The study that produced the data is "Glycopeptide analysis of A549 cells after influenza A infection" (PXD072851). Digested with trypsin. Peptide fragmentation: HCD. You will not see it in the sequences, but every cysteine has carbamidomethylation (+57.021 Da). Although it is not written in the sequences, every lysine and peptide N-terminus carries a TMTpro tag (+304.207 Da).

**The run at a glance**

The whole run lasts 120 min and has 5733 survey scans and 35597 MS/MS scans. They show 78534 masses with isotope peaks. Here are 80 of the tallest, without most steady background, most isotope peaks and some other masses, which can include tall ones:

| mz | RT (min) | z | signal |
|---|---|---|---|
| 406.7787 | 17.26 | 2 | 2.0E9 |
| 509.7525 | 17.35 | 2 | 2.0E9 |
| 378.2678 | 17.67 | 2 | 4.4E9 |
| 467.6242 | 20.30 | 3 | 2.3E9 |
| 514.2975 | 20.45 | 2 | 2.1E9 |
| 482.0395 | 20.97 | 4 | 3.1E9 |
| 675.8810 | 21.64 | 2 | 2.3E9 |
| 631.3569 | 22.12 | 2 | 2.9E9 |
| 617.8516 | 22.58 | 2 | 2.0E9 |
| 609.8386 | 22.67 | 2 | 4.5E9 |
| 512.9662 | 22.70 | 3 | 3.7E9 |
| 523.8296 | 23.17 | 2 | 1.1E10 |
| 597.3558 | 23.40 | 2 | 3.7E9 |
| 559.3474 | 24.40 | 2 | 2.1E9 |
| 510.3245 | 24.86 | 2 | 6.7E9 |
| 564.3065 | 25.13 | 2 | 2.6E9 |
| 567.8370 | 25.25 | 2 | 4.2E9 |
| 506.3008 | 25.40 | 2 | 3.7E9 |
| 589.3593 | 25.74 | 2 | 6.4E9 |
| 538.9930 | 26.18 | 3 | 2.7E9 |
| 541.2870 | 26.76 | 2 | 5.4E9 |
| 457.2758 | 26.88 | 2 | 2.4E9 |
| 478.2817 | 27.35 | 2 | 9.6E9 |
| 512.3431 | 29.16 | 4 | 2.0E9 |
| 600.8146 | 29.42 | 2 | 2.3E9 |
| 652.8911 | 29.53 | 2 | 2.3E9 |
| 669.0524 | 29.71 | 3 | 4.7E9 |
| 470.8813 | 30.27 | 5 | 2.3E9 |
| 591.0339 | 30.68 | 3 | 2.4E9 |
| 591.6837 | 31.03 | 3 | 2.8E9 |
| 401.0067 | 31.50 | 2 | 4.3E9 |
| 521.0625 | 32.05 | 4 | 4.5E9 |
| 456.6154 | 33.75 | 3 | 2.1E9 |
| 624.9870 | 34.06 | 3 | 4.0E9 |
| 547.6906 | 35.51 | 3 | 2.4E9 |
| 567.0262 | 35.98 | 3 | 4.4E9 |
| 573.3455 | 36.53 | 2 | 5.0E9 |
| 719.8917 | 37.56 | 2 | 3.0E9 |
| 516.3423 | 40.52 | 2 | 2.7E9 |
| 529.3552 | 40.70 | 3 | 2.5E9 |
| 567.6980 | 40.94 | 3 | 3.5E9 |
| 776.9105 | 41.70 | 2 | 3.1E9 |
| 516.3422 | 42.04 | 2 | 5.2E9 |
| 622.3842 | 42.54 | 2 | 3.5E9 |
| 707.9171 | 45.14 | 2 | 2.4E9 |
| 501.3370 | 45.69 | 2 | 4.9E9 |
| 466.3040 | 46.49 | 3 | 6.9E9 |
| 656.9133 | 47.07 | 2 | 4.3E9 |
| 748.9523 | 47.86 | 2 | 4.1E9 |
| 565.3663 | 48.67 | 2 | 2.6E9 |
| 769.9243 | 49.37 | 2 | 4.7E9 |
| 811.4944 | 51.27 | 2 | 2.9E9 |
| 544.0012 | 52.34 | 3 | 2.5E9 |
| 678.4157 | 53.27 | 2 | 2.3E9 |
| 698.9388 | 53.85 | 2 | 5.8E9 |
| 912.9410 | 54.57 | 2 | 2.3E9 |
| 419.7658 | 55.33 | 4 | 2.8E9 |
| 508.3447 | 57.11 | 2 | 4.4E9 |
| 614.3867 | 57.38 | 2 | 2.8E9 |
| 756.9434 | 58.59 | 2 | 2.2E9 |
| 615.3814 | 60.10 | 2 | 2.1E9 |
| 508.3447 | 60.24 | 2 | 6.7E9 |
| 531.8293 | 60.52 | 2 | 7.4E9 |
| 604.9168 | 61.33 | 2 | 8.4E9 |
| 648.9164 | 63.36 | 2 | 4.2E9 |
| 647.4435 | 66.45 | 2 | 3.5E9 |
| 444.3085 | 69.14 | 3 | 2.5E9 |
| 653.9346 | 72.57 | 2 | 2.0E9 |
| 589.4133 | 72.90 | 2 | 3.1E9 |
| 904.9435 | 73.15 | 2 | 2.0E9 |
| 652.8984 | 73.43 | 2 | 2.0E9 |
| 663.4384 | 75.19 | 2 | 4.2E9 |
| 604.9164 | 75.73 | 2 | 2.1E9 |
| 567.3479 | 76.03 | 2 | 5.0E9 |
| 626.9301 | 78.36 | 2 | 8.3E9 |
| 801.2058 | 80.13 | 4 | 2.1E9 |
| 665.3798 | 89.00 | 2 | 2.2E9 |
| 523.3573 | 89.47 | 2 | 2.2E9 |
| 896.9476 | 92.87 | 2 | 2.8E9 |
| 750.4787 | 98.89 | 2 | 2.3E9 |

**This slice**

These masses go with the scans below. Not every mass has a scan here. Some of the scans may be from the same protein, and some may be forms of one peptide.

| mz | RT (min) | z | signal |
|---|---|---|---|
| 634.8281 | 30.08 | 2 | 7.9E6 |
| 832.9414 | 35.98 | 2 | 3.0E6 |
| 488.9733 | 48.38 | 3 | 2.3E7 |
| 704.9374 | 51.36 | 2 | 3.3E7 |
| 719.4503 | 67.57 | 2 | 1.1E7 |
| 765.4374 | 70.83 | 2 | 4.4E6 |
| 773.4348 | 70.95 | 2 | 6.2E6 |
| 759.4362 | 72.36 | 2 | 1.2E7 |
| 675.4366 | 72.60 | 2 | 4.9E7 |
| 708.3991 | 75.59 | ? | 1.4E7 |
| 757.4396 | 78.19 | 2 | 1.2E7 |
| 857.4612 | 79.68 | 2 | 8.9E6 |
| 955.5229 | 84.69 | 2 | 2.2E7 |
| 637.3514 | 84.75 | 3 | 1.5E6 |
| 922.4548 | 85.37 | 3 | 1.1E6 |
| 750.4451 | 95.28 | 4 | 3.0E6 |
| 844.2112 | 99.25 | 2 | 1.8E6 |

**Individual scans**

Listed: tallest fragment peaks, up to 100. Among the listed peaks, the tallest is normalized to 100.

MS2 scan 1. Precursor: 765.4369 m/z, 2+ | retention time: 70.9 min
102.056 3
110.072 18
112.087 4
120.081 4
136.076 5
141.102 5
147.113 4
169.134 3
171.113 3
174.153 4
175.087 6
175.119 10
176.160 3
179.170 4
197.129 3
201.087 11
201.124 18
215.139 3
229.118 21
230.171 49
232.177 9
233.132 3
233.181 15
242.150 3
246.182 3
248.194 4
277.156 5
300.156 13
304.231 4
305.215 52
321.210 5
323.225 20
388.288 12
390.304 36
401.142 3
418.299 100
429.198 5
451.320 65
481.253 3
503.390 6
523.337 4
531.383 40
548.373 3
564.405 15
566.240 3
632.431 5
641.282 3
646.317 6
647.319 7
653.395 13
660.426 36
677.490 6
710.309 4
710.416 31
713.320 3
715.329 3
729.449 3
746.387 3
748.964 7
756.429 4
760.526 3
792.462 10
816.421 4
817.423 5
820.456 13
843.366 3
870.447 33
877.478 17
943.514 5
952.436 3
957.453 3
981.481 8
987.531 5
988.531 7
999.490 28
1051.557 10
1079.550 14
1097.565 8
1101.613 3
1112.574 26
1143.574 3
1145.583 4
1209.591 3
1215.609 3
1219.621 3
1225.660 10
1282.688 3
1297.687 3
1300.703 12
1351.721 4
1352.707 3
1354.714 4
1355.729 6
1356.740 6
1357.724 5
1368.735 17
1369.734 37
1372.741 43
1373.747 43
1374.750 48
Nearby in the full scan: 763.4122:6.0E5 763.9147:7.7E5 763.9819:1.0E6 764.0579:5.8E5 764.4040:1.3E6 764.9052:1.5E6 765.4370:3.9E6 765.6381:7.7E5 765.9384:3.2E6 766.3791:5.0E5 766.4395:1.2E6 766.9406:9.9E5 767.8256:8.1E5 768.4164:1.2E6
Likeliest peptide: LIECGW[Oxidation]K
Certainty: 0.90
From: Transcription and mRNA export factor ENY2 (ENY2, Q9NPA8)
Marked peaks: 418.299 b(1)+; 451.320 y(1)+; 305.215 tag ion; 531.383 b(2)+; 390.304 a(1)+; 660.426 b(3)+; 870.447 y(4)+; 710.416 y(3)+; 999.490 y(5)+; 1112.574 y(6)+; 877.478 b(5)+; 1079.550 b(6)+; 653.395 y(2)+; 820.456 b(4)+; 1051.557 a(6)+; 792.462 a(4)+; 981.481 y(5)-H2O+; 503.390 a(2)+; 632.431 a(3)+; 756.429 precursor-H2O++; 102.056 imm E

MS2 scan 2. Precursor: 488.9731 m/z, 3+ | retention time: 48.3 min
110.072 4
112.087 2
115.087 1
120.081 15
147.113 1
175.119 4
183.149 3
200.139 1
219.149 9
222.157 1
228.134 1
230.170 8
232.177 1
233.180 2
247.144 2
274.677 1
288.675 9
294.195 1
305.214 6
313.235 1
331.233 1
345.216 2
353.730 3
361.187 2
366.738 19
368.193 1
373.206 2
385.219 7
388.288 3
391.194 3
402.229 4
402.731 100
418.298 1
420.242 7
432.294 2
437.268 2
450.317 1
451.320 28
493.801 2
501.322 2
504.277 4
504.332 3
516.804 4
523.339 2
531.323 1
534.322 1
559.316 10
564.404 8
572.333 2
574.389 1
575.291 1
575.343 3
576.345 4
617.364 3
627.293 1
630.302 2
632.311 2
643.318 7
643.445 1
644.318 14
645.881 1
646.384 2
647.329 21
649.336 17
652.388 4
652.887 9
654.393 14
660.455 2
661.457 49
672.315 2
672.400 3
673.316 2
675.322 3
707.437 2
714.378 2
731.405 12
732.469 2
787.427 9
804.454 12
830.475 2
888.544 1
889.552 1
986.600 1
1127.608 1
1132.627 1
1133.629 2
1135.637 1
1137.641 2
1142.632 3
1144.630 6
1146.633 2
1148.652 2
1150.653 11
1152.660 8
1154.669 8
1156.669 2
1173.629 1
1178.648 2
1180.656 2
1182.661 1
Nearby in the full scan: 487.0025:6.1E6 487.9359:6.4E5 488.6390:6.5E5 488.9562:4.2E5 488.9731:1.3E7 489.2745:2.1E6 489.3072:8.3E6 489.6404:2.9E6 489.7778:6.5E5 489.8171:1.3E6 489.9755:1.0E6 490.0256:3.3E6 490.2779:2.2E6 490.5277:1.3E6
Likeliest peptide: DRLDPLK
Certainty: 0.99
From: WD repeat-containing protein 70 (WDR70, Q9NW82)
Marked peaks: 402.731 b(4)++; 661.457 y(3)+; 451.320 y(1)+; 804.454 b(4)+; 559.316 b(2)-NH3+; 288.675 b(2)++; 787.427 b(4)-NH3+; 564.404 y(2)+; 385.219 RLD internal; 420.242 b(1)+; 305.214 tag ion; 576.345 b(2)+; 672.400 b(3)-NH3+; 523.339 y(6)++; 112.087 imm R-NH3; 345.216 b(3)++; 643.445 y(3)-H2O+; 331.233 y(3)++

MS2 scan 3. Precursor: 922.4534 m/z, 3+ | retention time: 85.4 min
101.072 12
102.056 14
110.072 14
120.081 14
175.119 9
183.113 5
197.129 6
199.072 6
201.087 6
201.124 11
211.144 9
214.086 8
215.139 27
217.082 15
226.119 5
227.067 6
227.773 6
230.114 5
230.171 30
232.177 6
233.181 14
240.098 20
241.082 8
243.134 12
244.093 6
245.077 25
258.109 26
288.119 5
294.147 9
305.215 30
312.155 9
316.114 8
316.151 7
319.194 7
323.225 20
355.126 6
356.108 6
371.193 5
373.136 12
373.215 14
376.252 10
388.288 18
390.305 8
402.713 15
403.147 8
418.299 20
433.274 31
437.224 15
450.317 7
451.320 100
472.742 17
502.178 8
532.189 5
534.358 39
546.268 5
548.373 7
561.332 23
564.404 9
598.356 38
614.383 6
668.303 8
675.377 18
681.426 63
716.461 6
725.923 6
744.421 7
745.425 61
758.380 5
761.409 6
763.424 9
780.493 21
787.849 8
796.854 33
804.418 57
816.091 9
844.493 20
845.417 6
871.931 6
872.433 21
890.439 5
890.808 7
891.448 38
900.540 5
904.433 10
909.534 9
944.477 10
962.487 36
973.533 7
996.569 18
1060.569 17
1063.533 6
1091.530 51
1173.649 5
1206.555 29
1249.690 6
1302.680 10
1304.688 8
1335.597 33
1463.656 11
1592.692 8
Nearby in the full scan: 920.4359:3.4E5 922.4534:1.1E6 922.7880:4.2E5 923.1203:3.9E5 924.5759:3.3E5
Likeliest peptide: QQNESAEDEQELSEVFM[Oxidation]K
Certainty: 0.99
From: DNA-directed RNA polymerase II subunit RPB4 (POLR2D, O15514)
Marked peaks: 451.320 y(1)+; 681.426 y(3)-CH4SO+; 745.425 y(3)+; 804.418 b(4)+; 1091.530 b(7)+; 534.358 y(2)-CH4SO+; 598.356 y(2)+; 891.448 b(5)+; 962.487 b(6)+; 1335.597 b(9)+; 433.274 b(1)+; 305.215 tag ion; 1206.555 b(8)+; 215.139 EL-CO internal; 258.109 EQ internal; 245.077 ED internal; 561.332 b(2)+; 780.493 y(4)-CH4SO+; 844.493 y(4)+; 240.098 EQ-H2O internal; 675.377 b(3)+; 996.569 y(6)-CH4SO+; 1060.569 y(6)+; 217.082 ES internal; 102.056 imm E; 373.215 y(3)++; 120.081 imm F; 243.134 EL internal; 373.136 DEQ internal; 101.072 imm Q; 201.124 LS internal; 1463.656 b(10)+; 944.477 b(6)-H2O+; 909.534 y(5)-CH4SO+; 502.178 EDEQ internal; 1592.692 b(11)+; 403.147 SAED internal; 316.114 AED internal; 316.151 SEV internal; 973.533 y(5)+; 227.067 ED-H2O internal; 1063.533 a(7)+; 201.087 AE internal; 355.126 DEQ-H2O internal; 244.093 NE internal; 199.072 ES-H2O internal; 230.114 EQ-CO internal; 1173.649 y(7)+; 288.119 ESA internal; 183.113 LS-H2O internal; 371.193 QEL internal

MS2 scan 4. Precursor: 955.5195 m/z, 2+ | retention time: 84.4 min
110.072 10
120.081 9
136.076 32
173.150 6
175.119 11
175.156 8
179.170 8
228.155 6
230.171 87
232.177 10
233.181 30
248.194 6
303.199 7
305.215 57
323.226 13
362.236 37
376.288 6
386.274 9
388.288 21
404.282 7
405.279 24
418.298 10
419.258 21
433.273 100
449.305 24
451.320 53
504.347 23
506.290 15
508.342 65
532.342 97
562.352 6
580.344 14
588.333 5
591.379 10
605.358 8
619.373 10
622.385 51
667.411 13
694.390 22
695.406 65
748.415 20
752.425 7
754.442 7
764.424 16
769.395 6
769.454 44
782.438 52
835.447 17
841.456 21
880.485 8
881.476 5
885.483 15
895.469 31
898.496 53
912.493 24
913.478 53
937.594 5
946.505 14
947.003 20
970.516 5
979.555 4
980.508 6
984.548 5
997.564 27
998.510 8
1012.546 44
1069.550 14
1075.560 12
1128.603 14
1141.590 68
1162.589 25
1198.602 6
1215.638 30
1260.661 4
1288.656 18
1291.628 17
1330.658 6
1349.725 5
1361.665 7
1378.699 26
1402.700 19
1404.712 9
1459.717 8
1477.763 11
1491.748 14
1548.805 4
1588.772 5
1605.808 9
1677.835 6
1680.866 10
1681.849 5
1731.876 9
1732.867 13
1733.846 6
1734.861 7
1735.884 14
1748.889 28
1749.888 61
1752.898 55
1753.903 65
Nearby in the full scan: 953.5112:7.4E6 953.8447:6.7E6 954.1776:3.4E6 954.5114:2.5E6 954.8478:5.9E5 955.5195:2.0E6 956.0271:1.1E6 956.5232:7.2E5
Likeliest peptide: GAVYSMVEFNGK
Certainty: 0.99
From: DNA damage-binding protein 1 (DDB1, Q16531)
Marked peaks: 433.273 b(2)+; 532.342 b(3)+; 1141.590 b(8)+; 508.342 y(2)+; 695.406 b(4)+; 305.215 tag ion; 913.478 b(6)+; 451.320 y(1)+; 898.496 y(5)+; 782.438 b(5)+; 622.385 y(3)+; 769.454 y(4)+; 1012.546 b(7)+; 362.236 b(1)+; 136.076 imm Y; 895.469 b(6)-H2O+; 1215.638 y(8)+; 997.564 y(6)+; 1378.699 y(9)+; 405.279 a(2)+; 504.347 a(3)+; 947.003 precursor-NH3++; 1402.700 b(10)+; 1288.656 b(9)+; 764.424 b(5)-H2O+; 885.483 a(6)+; 1128.603 y(7)+; 667.411 a(4)+; 1477.763 y(10)+; 120.081 imm F; 880.485 y(5)-H2O+; 605.358 y(3)-NH3+; 1459.717 b(11)+; 754.442 a(5)+; 1361.665 y(9)-NH3+; 752.425 y(4)-NH3+; 1198.602 y(8)-NH3+; 984.548 a(7)+; 881.476 y(5)-NH3+; 979.555 y(6)-H2O+; 1548.805 y(11)+; 1260.661 a(9)+

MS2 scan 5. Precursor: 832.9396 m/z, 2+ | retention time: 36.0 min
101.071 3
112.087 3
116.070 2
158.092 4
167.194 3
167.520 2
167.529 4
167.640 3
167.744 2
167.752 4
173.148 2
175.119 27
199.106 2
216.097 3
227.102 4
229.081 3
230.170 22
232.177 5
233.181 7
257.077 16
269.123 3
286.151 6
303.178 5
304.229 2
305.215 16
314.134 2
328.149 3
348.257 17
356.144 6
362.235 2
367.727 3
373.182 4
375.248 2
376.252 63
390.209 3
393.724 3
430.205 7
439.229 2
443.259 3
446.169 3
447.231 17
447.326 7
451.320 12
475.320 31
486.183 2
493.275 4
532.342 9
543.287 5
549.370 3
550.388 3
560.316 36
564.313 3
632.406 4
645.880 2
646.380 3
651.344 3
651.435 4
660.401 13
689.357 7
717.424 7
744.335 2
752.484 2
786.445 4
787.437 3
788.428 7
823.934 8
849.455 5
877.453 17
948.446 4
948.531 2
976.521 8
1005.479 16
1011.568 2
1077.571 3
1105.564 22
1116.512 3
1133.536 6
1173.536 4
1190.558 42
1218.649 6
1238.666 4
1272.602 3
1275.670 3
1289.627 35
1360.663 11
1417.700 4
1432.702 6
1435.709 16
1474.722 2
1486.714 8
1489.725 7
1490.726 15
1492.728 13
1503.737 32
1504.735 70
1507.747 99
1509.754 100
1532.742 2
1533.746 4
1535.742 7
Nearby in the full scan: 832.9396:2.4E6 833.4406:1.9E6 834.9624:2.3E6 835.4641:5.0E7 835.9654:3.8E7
Likeliest peptide: AVGQGCVEIGSQR
Certainty: 0.99
From: Retinoblastoma-associated protein (RB1, P06400)
Marked peaks: 376.252 b(1)+; 1190.558 y(11)+; 560.316 y(5)+; 1289.627 y(12)+; 475.320 b(2)+; 175.119 y(1)+; 1105.564 b(8)+; 447.231 y(4)+; 877.453 b(6)+; 348.257 a(1)+; 305.215 tag ion; 1005.479 y(9)+; 660.401 b(4)+; 532.342 b(3)+; 976.521 b(7)+; 823.934 precursor-H2O++; 689.357 y(6)+; 447.326 a(2)+; 430.205 y(4)-NH3+; 717.424 b(5)+; 788.428 y(7)+; 1133.536 y(10)+; 286.151 y(2)-NH3+; 1218.649 b(9)+; 543.287 y(5)-NH3+; 849.455 a(6)+; 303.178 y(2)+; 632.406 a(4)+; 373.182 y(3)-NH3+; 158.092 y(1)-NH3+; 1173.536 y(11)-NH3+; 101.071 imm Q; 112.087 imm R-NH3; 446.169 GCVE internal; 216.097 SQ internal; 1077.571 a(8)+; 390.209 y(3)+; 1275.670 b(10)+; 1272.602 y(12)-NH3+; 1116.512 y(10)-NH3+; 948.531 a(7)+

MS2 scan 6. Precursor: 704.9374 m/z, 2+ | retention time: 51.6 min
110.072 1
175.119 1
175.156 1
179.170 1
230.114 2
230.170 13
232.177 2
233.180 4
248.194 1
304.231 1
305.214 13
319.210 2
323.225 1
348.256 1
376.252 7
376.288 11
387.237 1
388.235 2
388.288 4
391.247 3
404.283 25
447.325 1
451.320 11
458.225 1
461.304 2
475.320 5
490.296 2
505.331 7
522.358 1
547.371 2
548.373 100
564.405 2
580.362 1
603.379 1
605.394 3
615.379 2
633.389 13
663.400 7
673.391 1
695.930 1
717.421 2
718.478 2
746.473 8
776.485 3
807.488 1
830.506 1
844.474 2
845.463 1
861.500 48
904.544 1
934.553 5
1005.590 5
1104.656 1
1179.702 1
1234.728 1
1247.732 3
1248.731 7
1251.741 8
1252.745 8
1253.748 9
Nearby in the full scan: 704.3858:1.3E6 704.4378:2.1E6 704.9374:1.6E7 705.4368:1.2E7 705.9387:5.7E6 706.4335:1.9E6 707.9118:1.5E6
Likeliest peptide: VTQLDPK
Certainty: 0.99
From: Actin-binding protein WASF1 (WASF1, Q92558) (or a close relative)
Marked peaks: 548.373 y(2)+; 861.500 b(5)+; 404.283 b(1)+; 305.214 tag ion; 633.389 b(3)+; 451.320 y(1)+; 376.288 a(1)+; 746.473 b(4)+; 505.331 b(2)+; 663.400 y(3)+; 1005.590 y(6)+; 776.485 y(4)+; 605.394 a(3)+; 615.379 b(3)-H2O+; 718.478 a(4)+; 230.114 TQ internal; 844.474 b(5)-NH3+; 904.544 y(5)+; 695.930 precursor-H2O++; 458.225 TQLD internal

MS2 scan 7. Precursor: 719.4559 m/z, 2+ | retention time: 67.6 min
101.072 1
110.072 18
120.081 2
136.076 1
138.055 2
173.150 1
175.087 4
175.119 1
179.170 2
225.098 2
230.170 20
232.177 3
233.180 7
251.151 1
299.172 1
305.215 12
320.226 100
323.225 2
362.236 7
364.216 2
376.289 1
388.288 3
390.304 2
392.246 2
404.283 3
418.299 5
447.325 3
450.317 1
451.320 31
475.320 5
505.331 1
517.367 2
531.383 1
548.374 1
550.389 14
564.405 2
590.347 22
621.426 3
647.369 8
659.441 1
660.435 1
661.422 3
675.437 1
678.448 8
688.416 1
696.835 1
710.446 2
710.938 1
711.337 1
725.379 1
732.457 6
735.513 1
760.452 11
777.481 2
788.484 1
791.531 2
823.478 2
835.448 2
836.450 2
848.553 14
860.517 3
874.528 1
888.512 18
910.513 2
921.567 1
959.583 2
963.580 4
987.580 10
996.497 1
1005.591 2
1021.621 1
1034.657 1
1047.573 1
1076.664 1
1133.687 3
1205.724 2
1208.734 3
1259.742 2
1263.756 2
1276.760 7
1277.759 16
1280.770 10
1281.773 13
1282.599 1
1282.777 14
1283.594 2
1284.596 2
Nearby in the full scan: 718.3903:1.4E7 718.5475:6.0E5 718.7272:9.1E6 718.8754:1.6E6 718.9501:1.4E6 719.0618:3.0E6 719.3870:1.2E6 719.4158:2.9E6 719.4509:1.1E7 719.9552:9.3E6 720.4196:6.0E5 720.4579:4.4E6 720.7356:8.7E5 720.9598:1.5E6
Likeliest peptide: GLDGLQVK
Certainty: 0.90
From: Protein FAM185A (FAM185A, Q8N0U4)
Marked peaks: 451.320 y(1)+; 590.347 b(3)+; 888.512 b(6)+; 848.553 y(5)+; 550.389 y(2)+; 305.215 tag ion; 760.452 b(5)+; 987.580 b(7)+; 678.448 y(3)+; 647.369 b(4)+; 362.236 b(1)+; 732.457 a(5)+; 475.320 b(2)+; 963.580 y(6)+; 447.325 a(2)+; 661.422 y(3)-NH3+; 860.517 a(6)+; 791.531 y(4)+; 959.583 a(7)+; 710.446 precursor-H2O++; 660.435 y(3)-H2O+; 710.938 precursor-NH3++; 101.072 imm Q; 1076.664 y(7)+; 299.172 GLQ internal

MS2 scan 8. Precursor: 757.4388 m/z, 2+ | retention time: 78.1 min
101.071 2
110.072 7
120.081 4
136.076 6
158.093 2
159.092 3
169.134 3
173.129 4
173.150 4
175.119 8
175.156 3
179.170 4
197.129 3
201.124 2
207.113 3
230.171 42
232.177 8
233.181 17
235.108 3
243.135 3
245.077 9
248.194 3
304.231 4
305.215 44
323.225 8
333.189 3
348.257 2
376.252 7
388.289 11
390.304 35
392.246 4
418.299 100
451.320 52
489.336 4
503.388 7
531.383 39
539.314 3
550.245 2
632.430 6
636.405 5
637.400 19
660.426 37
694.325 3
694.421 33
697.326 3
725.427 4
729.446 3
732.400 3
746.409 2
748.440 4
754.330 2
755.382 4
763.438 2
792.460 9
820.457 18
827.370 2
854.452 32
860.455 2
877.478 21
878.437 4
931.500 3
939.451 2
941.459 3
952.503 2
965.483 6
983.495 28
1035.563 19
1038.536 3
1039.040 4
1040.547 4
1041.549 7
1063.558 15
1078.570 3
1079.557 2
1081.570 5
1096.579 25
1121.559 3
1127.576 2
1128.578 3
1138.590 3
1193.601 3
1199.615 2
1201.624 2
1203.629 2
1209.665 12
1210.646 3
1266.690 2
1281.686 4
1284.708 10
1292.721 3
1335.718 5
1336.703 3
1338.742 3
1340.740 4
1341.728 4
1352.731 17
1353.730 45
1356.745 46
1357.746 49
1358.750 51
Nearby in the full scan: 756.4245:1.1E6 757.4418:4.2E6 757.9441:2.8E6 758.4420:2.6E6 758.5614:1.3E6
Relative to scan 1, the neutral mass is about 16.00 Da lighter. Recurring here: that scan's b(1)+, b(2)+, b(3)+, b(4)+, b(5)+ and y(1)+. Moved by the same mass: that scan's b(6)+ to 1063.558, y(2)+ to 637.400, y(3)+ to 694.421, y(4)+ to 854.452, y(5)+ to 983.495.
Likeliest peptide: LIECGWK
Certainty: 0.99
From: Transcription and mRNA export factor ENY2 (ENY2, Q9NPA8)
Marked peaks: 418.299 b(1)+; 451.320 y(1)+; 305.215 tag ion; 531.383 b(2)+; 660.426 b(3)+; 390.304 a(1)+; 694.421 y(3)+; 854.452 y(4)+; 983.495 y(5)+; 1096.579 y(6)+; 877.478 b(5)+; 1035.563 a(6)+; 637.400 y(2)+; 820.457 b(4)+; 1063.558 b(6)+; 792.460 a(4)+; 503.388 a(2)+; 965.483 y(5)-H2O+; 632.430 a(3)+; 748.440 precursor-H2O++; 159.092 imm W; 243.135 IE internal; 1078.570 y(6)-H2O+; 1079.557 y(6)-NH3+

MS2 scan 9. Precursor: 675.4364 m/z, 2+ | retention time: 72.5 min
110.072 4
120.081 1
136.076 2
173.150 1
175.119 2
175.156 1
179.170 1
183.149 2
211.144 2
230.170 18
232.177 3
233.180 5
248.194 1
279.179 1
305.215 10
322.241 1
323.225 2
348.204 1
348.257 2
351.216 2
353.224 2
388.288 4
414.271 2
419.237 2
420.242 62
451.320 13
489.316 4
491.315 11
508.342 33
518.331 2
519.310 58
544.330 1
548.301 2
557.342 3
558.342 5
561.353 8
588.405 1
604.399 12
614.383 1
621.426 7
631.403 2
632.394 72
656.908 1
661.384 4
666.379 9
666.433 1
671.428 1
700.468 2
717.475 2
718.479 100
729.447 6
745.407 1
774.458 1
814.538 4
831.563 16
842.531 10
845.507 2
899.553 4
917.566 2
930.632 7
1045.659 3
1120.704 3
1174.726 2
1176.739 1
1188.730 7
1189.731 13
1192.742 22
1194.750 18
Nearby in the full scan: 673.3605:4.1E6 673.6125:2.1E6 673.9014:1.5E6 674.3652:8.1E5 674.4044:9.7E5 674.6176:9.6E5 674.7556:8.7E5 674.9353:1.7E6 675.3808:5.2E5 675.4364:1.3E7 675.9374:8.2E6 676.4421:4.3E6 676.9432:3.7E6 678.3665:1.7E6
Likeliest peptide: DVLPLGK
Certainty: 0.99
From: Mini-chromosome maintenance complex-binding protein (MCMBP, Q9BTE3)
Marked peaks: 718.479 y(4)+; 632.394 b(3)+; 420.242 b(1)+; 519.310 b(2)+; 508.342 y(2)+; 831.563 y(5)+; 451.320 y(1)+; 604.399 a(3)+; 491.315 a(2)+; 842.531 b(5)+; 305.215 tag ion; 621.426 y(3)+; 930.632 y(6)+; 729.447 b(4)+; 899.553 b(6)+; 814.538 y(5)-NH3+; 700.468 y(4)-H2O+; 183.149 LP-CO internal; 211.144 LP internal; 666.433 precursor-H2O++; 614.383 b(3)-H2O+

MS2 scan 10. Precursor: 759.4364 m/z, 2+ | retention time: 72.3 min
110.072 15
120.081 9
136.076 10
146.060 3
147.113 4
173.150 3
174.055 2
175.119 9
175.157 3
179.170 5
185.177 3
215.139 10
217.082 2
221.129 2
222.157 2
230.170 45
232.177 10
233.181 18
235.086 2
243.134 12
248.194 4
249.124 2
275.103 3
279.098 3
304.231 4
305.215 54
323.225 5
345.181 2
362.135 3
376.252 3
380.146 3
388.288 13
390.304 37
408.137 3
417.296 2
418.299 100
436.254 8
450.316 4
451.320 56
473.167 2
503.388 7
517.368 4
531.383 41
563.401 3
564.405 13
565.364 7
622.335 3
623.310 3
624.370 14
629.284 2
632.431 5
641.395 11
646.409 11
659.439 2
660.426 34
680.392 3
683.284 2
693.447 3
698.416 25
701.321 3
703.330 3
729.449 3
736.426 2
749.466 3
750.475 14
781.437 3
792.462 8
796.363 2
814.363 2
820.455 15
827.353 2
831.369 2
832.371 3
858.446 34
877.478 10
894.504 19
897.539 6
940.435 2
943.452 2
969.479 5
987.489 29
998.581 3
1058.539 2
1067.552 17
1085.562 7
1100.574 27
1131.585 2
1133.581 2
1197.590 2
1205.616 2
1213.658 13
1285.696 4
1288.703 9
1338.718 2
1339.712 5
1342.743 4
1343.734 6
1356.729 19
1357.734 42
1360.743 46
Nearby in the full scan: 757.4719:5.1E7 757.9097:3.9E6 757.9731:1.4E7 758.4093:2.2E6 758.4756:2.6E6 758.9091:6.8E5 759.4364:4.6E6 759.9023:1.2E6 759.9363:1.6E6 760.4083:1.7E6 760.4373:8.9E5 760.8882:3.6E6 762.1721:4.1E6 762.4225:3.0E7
Relative to scan 8, the neutral mass is about 4.00 Da heavier. Shared peaks include scan 8's b(1)+, b(2)+, b(3)+, b(4)+, b(5)+ and y(1)+. Moved by the same mass: scan 8's b(6)+ to 1067.552, y(2)+ to 641.395, y(3)+ to 698.416, y(4)+ to 858.446, y(5)+ to 987.489.
Likeliest peptide: LIECGW[Trp->Kynurenin]K
Certainty: 0.90
From: Transcription and mRNA export factor ENY2 (ENY2, Q9NPA8)
Marked peaks: 418.299 b(1)+; 451.320 y(1)+; 305.215 tag ion; 531.383 b(2)+; 390.304 a(1)+; 660.426 b(3)+; 858.446 y(4)+; 987.489 y(5)+; 1100.574 y(6)+; 698.416 y(3)+; 1067.552 b(6)+; 820.455 b(4)+; 624.370 y(2)-NH3+; 243.134 IE internal; 641.395 y(2)+; 215.139 IE-CO internal; 877.478 b(5)+; 792.462 a(4)+; 503.388 a(2)+; 632.431 a(3)+; 969.479 y(5)-H2O+; 408.137 CGW[Trp->Kynurenin] internal

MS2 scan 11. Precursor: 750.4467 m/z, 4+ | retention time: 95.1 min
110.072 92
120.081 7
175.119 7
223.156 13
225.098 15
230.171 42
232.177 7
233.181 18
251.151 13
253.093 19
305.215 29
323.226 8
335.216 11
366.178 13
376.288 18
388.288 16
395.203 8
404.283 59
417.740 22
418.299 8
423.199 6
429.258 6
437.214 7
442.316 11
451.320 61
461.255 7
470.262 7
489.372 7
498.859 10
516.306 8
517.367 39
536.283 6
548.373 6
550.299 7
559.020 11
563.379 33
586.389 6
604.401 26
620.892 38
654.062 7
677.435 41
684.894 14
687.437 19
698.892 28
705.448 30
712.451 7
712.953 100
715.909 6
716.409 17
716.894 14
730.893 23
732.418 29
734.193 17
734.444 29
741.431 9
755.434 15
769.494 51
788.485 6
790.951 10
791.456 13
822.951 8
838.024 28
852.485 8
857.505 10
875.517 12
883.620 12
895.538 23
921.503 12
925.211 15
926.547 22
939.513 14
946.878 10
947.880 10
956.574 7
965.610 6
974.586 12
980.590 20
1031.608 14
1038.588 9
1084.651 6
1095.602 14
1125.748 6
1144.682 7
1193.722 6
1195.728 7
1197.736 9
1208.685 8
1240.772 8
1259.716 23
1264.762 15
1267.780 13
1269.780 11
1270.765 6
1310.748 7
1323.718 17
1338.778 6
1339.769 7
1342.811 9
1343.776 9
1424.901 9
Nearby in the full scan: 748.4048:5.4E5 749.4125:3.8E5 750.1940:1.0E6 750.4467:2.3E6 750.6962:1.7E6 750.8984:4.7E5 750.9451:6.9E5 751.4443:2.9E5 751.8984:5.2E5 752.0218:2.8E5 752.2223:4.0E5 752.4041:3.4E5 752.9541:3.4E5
Likeliest peptide: VISTM[Oxidation]SVGIDHLALDEIKK isolated at M+1
Certainty: 0.99
From: Glyoxylate reductase/hydroxypyruvate reductase (GRHPR, Q9UBQ7)
Marked peaks: 712.953 y(7)++; 110.072 imm H; 451.320 y(1)+; 404.283 b(1)+; 769.494 y(8)++; 677.435 y(6)++; 517.367 b(2)+; 620.892 y(5)++; 563.379 y(4)++; 705.448 b(4)+; 305.215 tag ion; 734.444 precursor-CH4SO++++ isotope; 838.024 y(9)++; 604.401 b(3)+; 1259.716 b(10)-CH4SO+; 730.893 b(11)++; 895.538 y(10)++; 980.590 y(12)++; 253.093 DH internal; 687.437 b(4)-H2O+; 376.288 a(1)+; 1323.718 b(10)+; 734.193 precursor-CH4SO++++; 225.098 DH-CO internal; 1095.602 b(8)+; 939.513 b(6)+; 1031.608 b(8)-CH4SO+; 366.178 IDH internal; 223.156 HL-CO internal; 251.151 HL internal; 974.586 b(7)-CH4SO+; 883.620 y(2)+; 921.503 b(6)-H2O+; 875.517 b(6)-CH4SO+; 442.316 y(2)++; 559.020 y(9)+++; 498.859 y(3)++; 1038.588 b(7)+; 1424.901 y(7)+; 852.485 b(5)+; 1240.772 y(5)+; 822.951 b(13)++; 1208.685 b(9)+; 489.372 a(2)+; 437.214 DHLA internal; 654.062 y(12)+++; 1125.748 y(4)+; 788.485 b(5)-CH4SO+; 586.389 b(3)-H2O+; 423.199 GIDH internal

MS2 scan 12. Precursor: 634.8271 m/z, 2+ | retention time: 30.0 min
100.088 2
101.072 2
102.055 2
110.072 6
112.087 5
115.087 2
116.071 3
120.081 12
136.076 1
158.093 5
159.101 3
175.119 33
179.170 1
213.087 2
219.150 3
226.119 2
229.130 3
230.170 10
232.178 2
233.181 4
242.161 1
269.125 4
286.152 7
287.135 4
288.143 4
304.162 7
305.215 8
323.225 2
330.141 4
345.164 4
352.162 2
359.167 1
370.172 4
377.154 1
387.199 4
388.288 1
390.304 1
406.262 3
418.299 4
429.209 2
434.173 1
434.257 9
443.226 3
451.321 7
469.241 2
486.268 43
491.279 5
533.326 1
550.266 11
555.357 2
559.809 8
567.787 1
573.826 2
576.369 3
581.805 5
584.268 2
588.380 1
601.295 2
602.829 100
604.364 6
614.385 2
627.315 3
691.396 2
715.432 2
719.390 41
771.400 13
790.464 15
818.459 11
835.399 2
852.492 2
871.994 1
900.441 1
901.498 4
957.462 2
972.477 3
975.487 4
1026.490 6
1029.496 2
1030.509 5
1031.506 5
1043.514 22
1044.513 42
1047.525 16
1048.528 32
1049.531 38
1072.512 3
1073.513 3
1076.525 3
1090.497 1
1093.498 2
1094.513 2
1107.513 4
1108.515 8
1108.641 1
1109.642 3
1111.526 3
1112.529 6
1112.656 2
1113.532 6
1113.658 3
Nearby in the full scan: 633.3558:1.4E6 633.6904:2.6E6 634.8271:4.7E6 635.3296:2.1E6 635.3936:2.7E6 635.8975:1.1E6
Likeliest peptide: EGLDVM[Oxidation]ER
Certainty: 0.99
From: E3 ubiquitin-protein ligase MARCHF5 (MARCHF5, Q9NX47)
Marked peaks: 602.829 precursor-CH4SO++; 486.268 y(4)-CH4SO+; 719.390 b(4)+; 175.119 y(1)+; 790.464 a(5)+; 771.400 y(7)-CH4SO+; 818.459 b(5)+; 550.266 y(4)+; 434.257 b(1)+; 305.215 tag ion; 286.152 y(2)-H2O+; 304.162 y(2)+; 604.364 b(3)+; 112.087 imm R-NH3; 491.279 b(2)+; 158.093 y(1)-NH3+; 387.199 y(3)-CH4SO+; 901.498 b(6)-CH4SO+; 287.135 y(2)-NH3+; 406.262 a(1)+; 576.369 a(3)+; 1076.525 b(7)-H2O+; 601.295 y(5)-CH4SO+; 102.055 imm E; 691.396 a(4)+; 835.399 y(7)+; 434.173 y(3)-NH3+

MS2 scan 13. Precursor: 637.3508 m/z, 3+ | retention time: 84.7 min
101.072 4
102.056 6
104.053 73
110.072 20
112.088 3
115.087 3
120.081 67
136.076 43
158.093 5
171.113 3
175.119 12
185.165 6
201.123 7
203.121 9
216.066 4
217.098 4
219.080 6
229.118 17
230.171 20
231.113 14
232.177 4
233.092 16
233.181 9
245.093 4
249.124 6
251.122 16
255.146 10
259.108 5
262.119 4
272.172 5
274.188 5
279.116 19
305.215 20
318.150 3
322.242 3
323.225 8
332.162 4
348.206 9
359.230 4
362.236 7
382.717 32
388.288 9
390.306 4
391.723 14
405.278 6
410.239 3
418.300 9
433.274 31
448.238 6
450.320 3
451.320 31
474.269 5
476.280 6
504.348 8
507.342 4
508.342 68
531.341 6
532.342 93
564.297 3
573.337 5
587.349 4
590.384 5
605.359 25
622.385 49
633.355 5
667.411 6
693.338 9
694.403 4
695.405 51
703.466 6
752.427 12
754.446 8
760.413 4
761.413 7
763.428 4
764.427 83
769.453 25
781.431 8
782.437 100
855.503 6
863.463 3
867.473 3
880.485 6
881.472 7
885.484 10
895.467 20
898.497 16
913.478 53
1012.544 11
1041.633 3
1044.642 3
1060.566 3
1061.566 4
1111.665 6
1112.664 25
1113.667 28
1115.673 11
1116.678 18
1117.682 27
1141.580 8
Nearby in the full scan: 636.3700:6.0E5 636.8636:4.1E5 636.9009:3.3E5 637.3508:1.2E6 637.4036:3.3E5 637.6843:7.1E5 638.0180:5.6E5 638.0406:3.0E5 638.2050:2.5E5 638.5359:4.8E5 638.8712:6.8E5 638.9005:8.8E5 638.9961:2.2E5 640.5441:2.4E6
Same neutral mass as scan 4, in a different charge state and at about the same time. Recurring here: that scan's b(6)+, b(7)+, b(8)+, y(1)+, y(2)+, y(3)+, y(4)+ and y(5)+.
Likeliest peptide: GAVYSMVEFNGK
Certainty: 0.99
From: DNA damage-binding protein 1 (DDB1, Q16531)
Marked peaks: 782.437 b(5)+; 532.342 b(3)+; 764.427 b(5)-H2O+; 104.053 imm M; 508.342 y(2)+; 120.081 imm F; 913.478 b(6)+; 695.405 b(4)+; 622.385 y(3)+; 136.076 imm Y; 433.274 b(2)+; 451.320 y(1)+; 769.453 y(4)+; 605.359 y(3)-NH3+; 895.467 b(6)-H2O+; 305.215 tag ion; 229.118 VE internal; 898.497 y(5)+; 752.427 y(4)-NH3+; 1012.544 b(7)+; 885.484 a(6)+; 1141.580 b(8)+; 504.348 a(3)+; 754.446 a(5)+; 881.472 y(5)-NH3+; 362.236 b(1)+; 201.123 VE-CO internal; 880.485 y(5)-H2O+; 667.411 a(4)+; 219.080 SM internal; 102.056 imm E; 405.278 a(2)+; 262.119 FN internal; 171.113 AV internal; 318.150 SMV internal

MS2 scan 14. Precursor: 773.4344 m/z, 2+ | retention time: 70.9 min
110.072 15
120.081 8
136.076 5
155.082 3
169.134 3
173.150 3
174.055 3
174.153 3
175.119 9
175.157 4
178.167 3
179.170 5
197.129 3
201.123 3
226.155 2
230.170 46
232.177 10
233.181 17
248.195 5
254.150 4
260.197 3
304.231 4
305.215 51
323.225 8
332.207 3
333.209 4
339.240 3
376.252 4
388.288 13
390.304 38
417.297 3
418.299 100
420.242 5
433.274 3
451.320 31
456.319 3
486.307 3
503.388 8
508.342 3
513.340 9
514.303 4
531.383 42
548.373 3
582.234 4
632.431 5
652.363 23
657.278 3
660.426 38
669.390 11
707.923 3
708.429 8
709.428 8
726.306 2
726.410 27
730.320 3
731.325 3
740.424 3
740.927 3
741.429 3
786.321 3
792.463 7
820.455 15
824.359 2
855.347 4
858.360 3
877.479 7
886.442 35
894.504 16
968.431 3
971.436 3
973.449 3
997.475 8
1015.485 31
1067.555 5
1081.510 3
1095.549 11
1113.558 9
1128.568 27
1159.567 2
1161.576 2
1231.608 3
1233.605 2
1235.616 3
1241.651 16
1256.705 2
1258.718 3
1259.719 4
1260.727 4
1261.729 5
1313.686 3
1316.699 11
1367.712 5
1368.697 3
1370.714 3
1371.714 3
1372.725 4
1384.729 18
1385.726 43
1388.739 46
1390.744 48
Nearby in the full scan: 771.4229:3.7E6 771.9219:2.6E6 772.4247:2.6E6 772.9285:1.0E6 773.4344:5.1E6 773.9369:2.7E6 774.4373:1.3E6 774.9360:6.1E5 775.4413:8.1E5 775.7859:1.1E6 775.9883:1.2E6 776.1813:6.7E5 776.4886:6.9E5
Against scan 8, this peptide measures about 31.99 Da heavier. Shared peaks include that scan's b(1)+, b(2)+, b(3)+, b(4)+, b(5)+ and y(1)+. Shifted by that mass: scan 8's b(6)+ to 1095.549, y(2)+ to 669.390, y(3)+ to 726.410, y(4)+ to 886.442, y(5)+ to 1015.485.
Likeliest peptide: LIECGW[Dioxidation]K
Certainty: 0.90
From: Transcription and mRNA export factor ENY2 (ENY2, Q9NPA8)
Marked peaks: 418.299 b(1)+; 305.215 tag ion; 531.383 b(2)+; 390.304 a(1)+; 660.426 b(3)+; 886.442 y(4)+; 451.320 y(1)+; 1015.485 y(5)+; 726.410 y(3)+; 1128.568 y(6)+; 652.363 y(2)-NH3+; 820.455 b(4)+; 669.390 y(2)+; 1095.549 b(6)+; 997.475 y(5)-H2O+; 503.388 a(2)+; 792.463 a(4)+; 877.479 b(5)+; 632.431 a(3)+; 1067.555 a(6)+

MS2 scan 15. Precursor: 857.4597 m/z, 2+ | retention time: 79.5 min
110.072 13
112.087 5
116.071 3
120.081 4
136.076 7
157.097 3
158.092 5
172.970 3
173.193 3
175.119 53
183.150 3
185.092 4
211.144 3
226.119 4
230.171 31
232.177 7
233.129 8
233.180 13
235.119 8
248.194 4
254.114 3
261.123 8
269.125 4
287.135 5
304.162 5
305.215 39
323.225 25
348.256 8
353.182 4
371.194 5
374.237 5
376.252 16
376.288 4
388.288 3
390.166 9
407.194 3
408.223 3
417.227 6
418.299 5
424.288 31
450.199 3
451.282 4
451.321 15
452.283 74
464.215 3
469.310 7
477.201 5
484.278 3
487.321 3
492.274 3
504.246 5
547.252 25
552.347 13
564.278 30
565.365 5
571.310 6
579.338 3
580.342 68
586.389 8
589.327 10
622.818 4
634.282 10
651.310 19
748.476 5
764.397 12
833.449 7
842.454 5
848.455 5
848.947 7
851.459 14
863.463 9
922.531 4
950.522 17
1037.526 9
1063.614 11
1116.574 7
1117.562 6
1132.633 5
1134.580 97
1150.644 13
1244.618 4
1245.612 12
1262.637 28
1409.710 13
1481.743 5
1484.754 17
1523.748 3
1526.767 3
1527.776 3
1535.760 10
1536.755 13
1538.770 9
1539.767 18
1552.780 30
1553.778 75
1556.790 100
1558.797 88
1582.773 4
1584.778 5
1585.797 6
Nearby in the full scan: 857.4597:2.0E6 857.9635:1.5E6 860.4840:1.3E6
Likeliest peptide: FQPSSVLSPYER
Certainty: 0.99
From: tRNA-splicing endonuclease subunit Sen54 (TSEN54, Q7Z6J9)
Marked peaks: 1134.580 y(10)+; 452.283 b(1)+; 580.342 b(2)+; 175.119 y(1)+; 305.215 tag ion; 424.288 a(1)+; 564.278 y(4)+; 1262.637 y(11)+; 547.252 y(4)-NH3+; 651.310 y(5)+; 950.522 b(6)+; 851.459 b(5)+; 1150.644 b(8)+; 552.347 a(2)+; 1245.612 y(11)-NH3+; 764.397 y(6)+; 1063.614 b(7)+; 634.282 y(5)-NH3+; 863.463 y(7)+; 1037.526 y(9)+; 390.166 PYE internal; 233.129 PY-CO internal; 261.123 PY internal; 1116.574 y(10)-H2O+; 848.947 precursor-NH3++; 136.076 imm Y; 833.449 b(5)-H2O+; 571.310 PSSVLS internal; 1117.562 y(10)-NH3+; 158.092 y(1)-NH3+; 848.455 precursor-H2O++; 287.135 y(2)-NH3+; 112.087 imm R-NH3; 304.162 y(2)+; 477.201 SPYE internal; 1132.633 b(8)-H2O+; 371.194 PSSV internal; 185.092 PS internal; 1244.618 y(11)-H2O+; 120.081 imm F; 622.818 y(11)-H2O++; 922.531 a(6)+; 226.119 QP internal; 450.199 y(3)-NH3+; 484.278 PSSVL internal; 157.097 PS-CO internal

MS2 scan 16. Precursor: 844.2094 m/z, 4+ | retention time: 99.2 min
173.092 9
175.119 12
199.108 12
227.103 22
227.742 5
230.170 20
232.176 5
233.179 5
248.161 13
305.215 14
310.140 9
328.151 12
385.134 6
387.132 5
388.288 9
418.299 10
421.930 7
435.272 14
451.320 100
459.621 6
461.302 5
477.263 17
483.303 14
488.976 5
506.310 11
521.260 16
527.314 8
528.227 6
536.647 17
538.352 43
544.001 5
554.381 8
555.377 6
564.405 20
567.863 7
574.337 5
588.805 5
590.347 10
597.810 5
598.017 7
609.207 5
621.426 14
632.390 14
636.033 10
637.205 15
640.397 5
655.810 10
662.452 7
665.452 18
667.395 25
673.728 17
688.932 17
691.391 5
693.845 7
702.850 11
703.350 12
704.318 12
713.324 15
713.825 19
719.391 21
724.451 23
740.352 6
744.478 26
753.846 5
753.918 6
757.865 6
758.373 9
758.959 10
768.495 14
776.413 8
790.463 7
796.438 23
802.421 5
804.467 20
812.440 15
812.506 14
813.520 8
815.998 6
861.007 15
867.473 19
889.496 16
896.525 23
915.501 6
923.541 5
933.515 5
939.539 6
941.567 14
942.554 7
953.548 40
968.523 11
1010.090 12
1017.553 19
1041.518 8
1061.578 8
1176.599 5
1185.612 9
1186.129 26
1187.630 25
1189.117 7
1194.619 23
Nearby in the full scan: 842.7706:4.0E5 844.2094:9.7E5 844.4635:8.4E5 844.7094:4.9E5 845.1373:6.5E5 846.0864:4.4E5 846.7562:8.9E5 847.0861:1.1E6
Likeliest peptide: LHKFELACLANLCPETAEESK isolated at M+1
Certainty: 0.99
From: DNA-directed RNA polymerase II subunit RPB4 (POLR2D, O15514)
Marked peaks: 451.320 y(1)+; 538.352 y(2)+; 953.548 b(11)++; 667.395 y(3)+; 896.525 b(10)++; 724.451 b(7)++; 1194.619 y(8)+; 796.438 y(4)+; 227.103 PE internal; 804.467 b(8)++; 867.473 y(5)+; 673.728 b(12)+++; 688.932 b(6)++; 536.647 b(8)+++; 861.007 b(9)++; 305.215 tag ion; 632.390 b(5)++; 483.303 b(7)+++; 328.151 PET internal; 1010.090 b(12)++; 199.108 PE-CO internal; 968.523 y(6)+; 636.033 b(11)+++; 418.299 b(1)+; 310.140 PET-H2O internal; 173.092 TA internal; 421.930 b(5)+++; 598.017 b(10)+++; 567.863 b(4)++; 459.621 b(6)+++; 528.227 PETAE internal; 574.337 b(9)+++; 1176.599 y(8)-H2O+; 597.810 y(8)++; 387.132 CPE internal; 588.805 y(8)-H2O++

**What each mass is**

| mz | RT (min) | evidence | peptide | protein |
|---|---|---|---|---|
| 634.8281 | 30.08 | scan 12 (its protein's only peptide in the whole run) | EGLDVM[Oxidation]ER | MARCHF5 (rests on one peptide) |
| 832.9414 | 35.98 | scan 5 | AVGQGCVEIGSQR | RB1 |
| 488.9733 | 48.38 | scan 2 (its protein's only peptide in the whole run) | DRLDPLK | WDR70 (rests on one peptide) |
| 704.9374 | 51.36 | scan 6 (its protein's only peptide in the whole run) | VTQLDPK | WASF1 (or a close relative) (rests on one peptide) |
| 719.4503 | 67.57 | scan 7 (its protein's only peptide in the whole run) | GLDGLQVK | FAM185A (rests on one peptide) |
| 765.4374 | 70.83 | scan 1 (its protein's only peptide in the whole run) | LIECGW[Oxidation]K | ENY2 (rests on one peptide) |
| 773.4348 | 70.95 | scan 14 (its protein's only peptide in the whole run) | LIECGW[Dioxidation]K | ENY2 (rests on one peptide) |
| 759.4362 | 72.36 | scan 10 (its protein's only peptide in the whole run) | LIECGW[Trp->Kynurenin]K | ENY2 (rests on one peptide) |
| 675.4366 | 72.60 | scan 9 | DVLPLGK | MCMBP |
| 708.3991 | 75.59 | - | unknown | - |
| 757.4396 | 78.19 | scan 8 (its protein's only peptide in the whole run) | LIECGWK | ENY2 (rests on one peptide) |
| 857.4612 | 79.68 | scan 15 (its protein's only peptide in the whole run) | FQPSSVLSPYER | TSEN54 (rests on one peptide) |
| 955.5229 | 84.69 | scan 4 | GAVYSMVEFNGK | DDB1 |
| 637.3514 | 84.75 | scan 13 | GAVYSMVEFNGK | DDB1 |
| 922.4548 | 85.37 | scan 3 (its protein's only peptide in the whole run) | QQNESAEDEQELSEVFM[Oxidation]K | POLR2D (rests on one peptide) |
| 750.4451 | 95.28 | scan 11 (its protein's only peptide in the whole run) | VISTM[Oxidation]SVGIDHLALDEIKK isolated at M+1 | GRHPR (rests on one peptide) |
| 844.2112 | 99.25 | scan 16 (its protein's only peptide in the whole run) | LHKFELACLANLCPETAEESK isolated at M+1 | POLR2D (rests on one peptide) |

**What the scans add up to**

- Scans 3 and 16: 2 peptides of DNA-directed RNA polymerase II subunit RPB4 (POLR2D, O15514). These scans cover residues 46-63 and 92-112 of its 142 residues.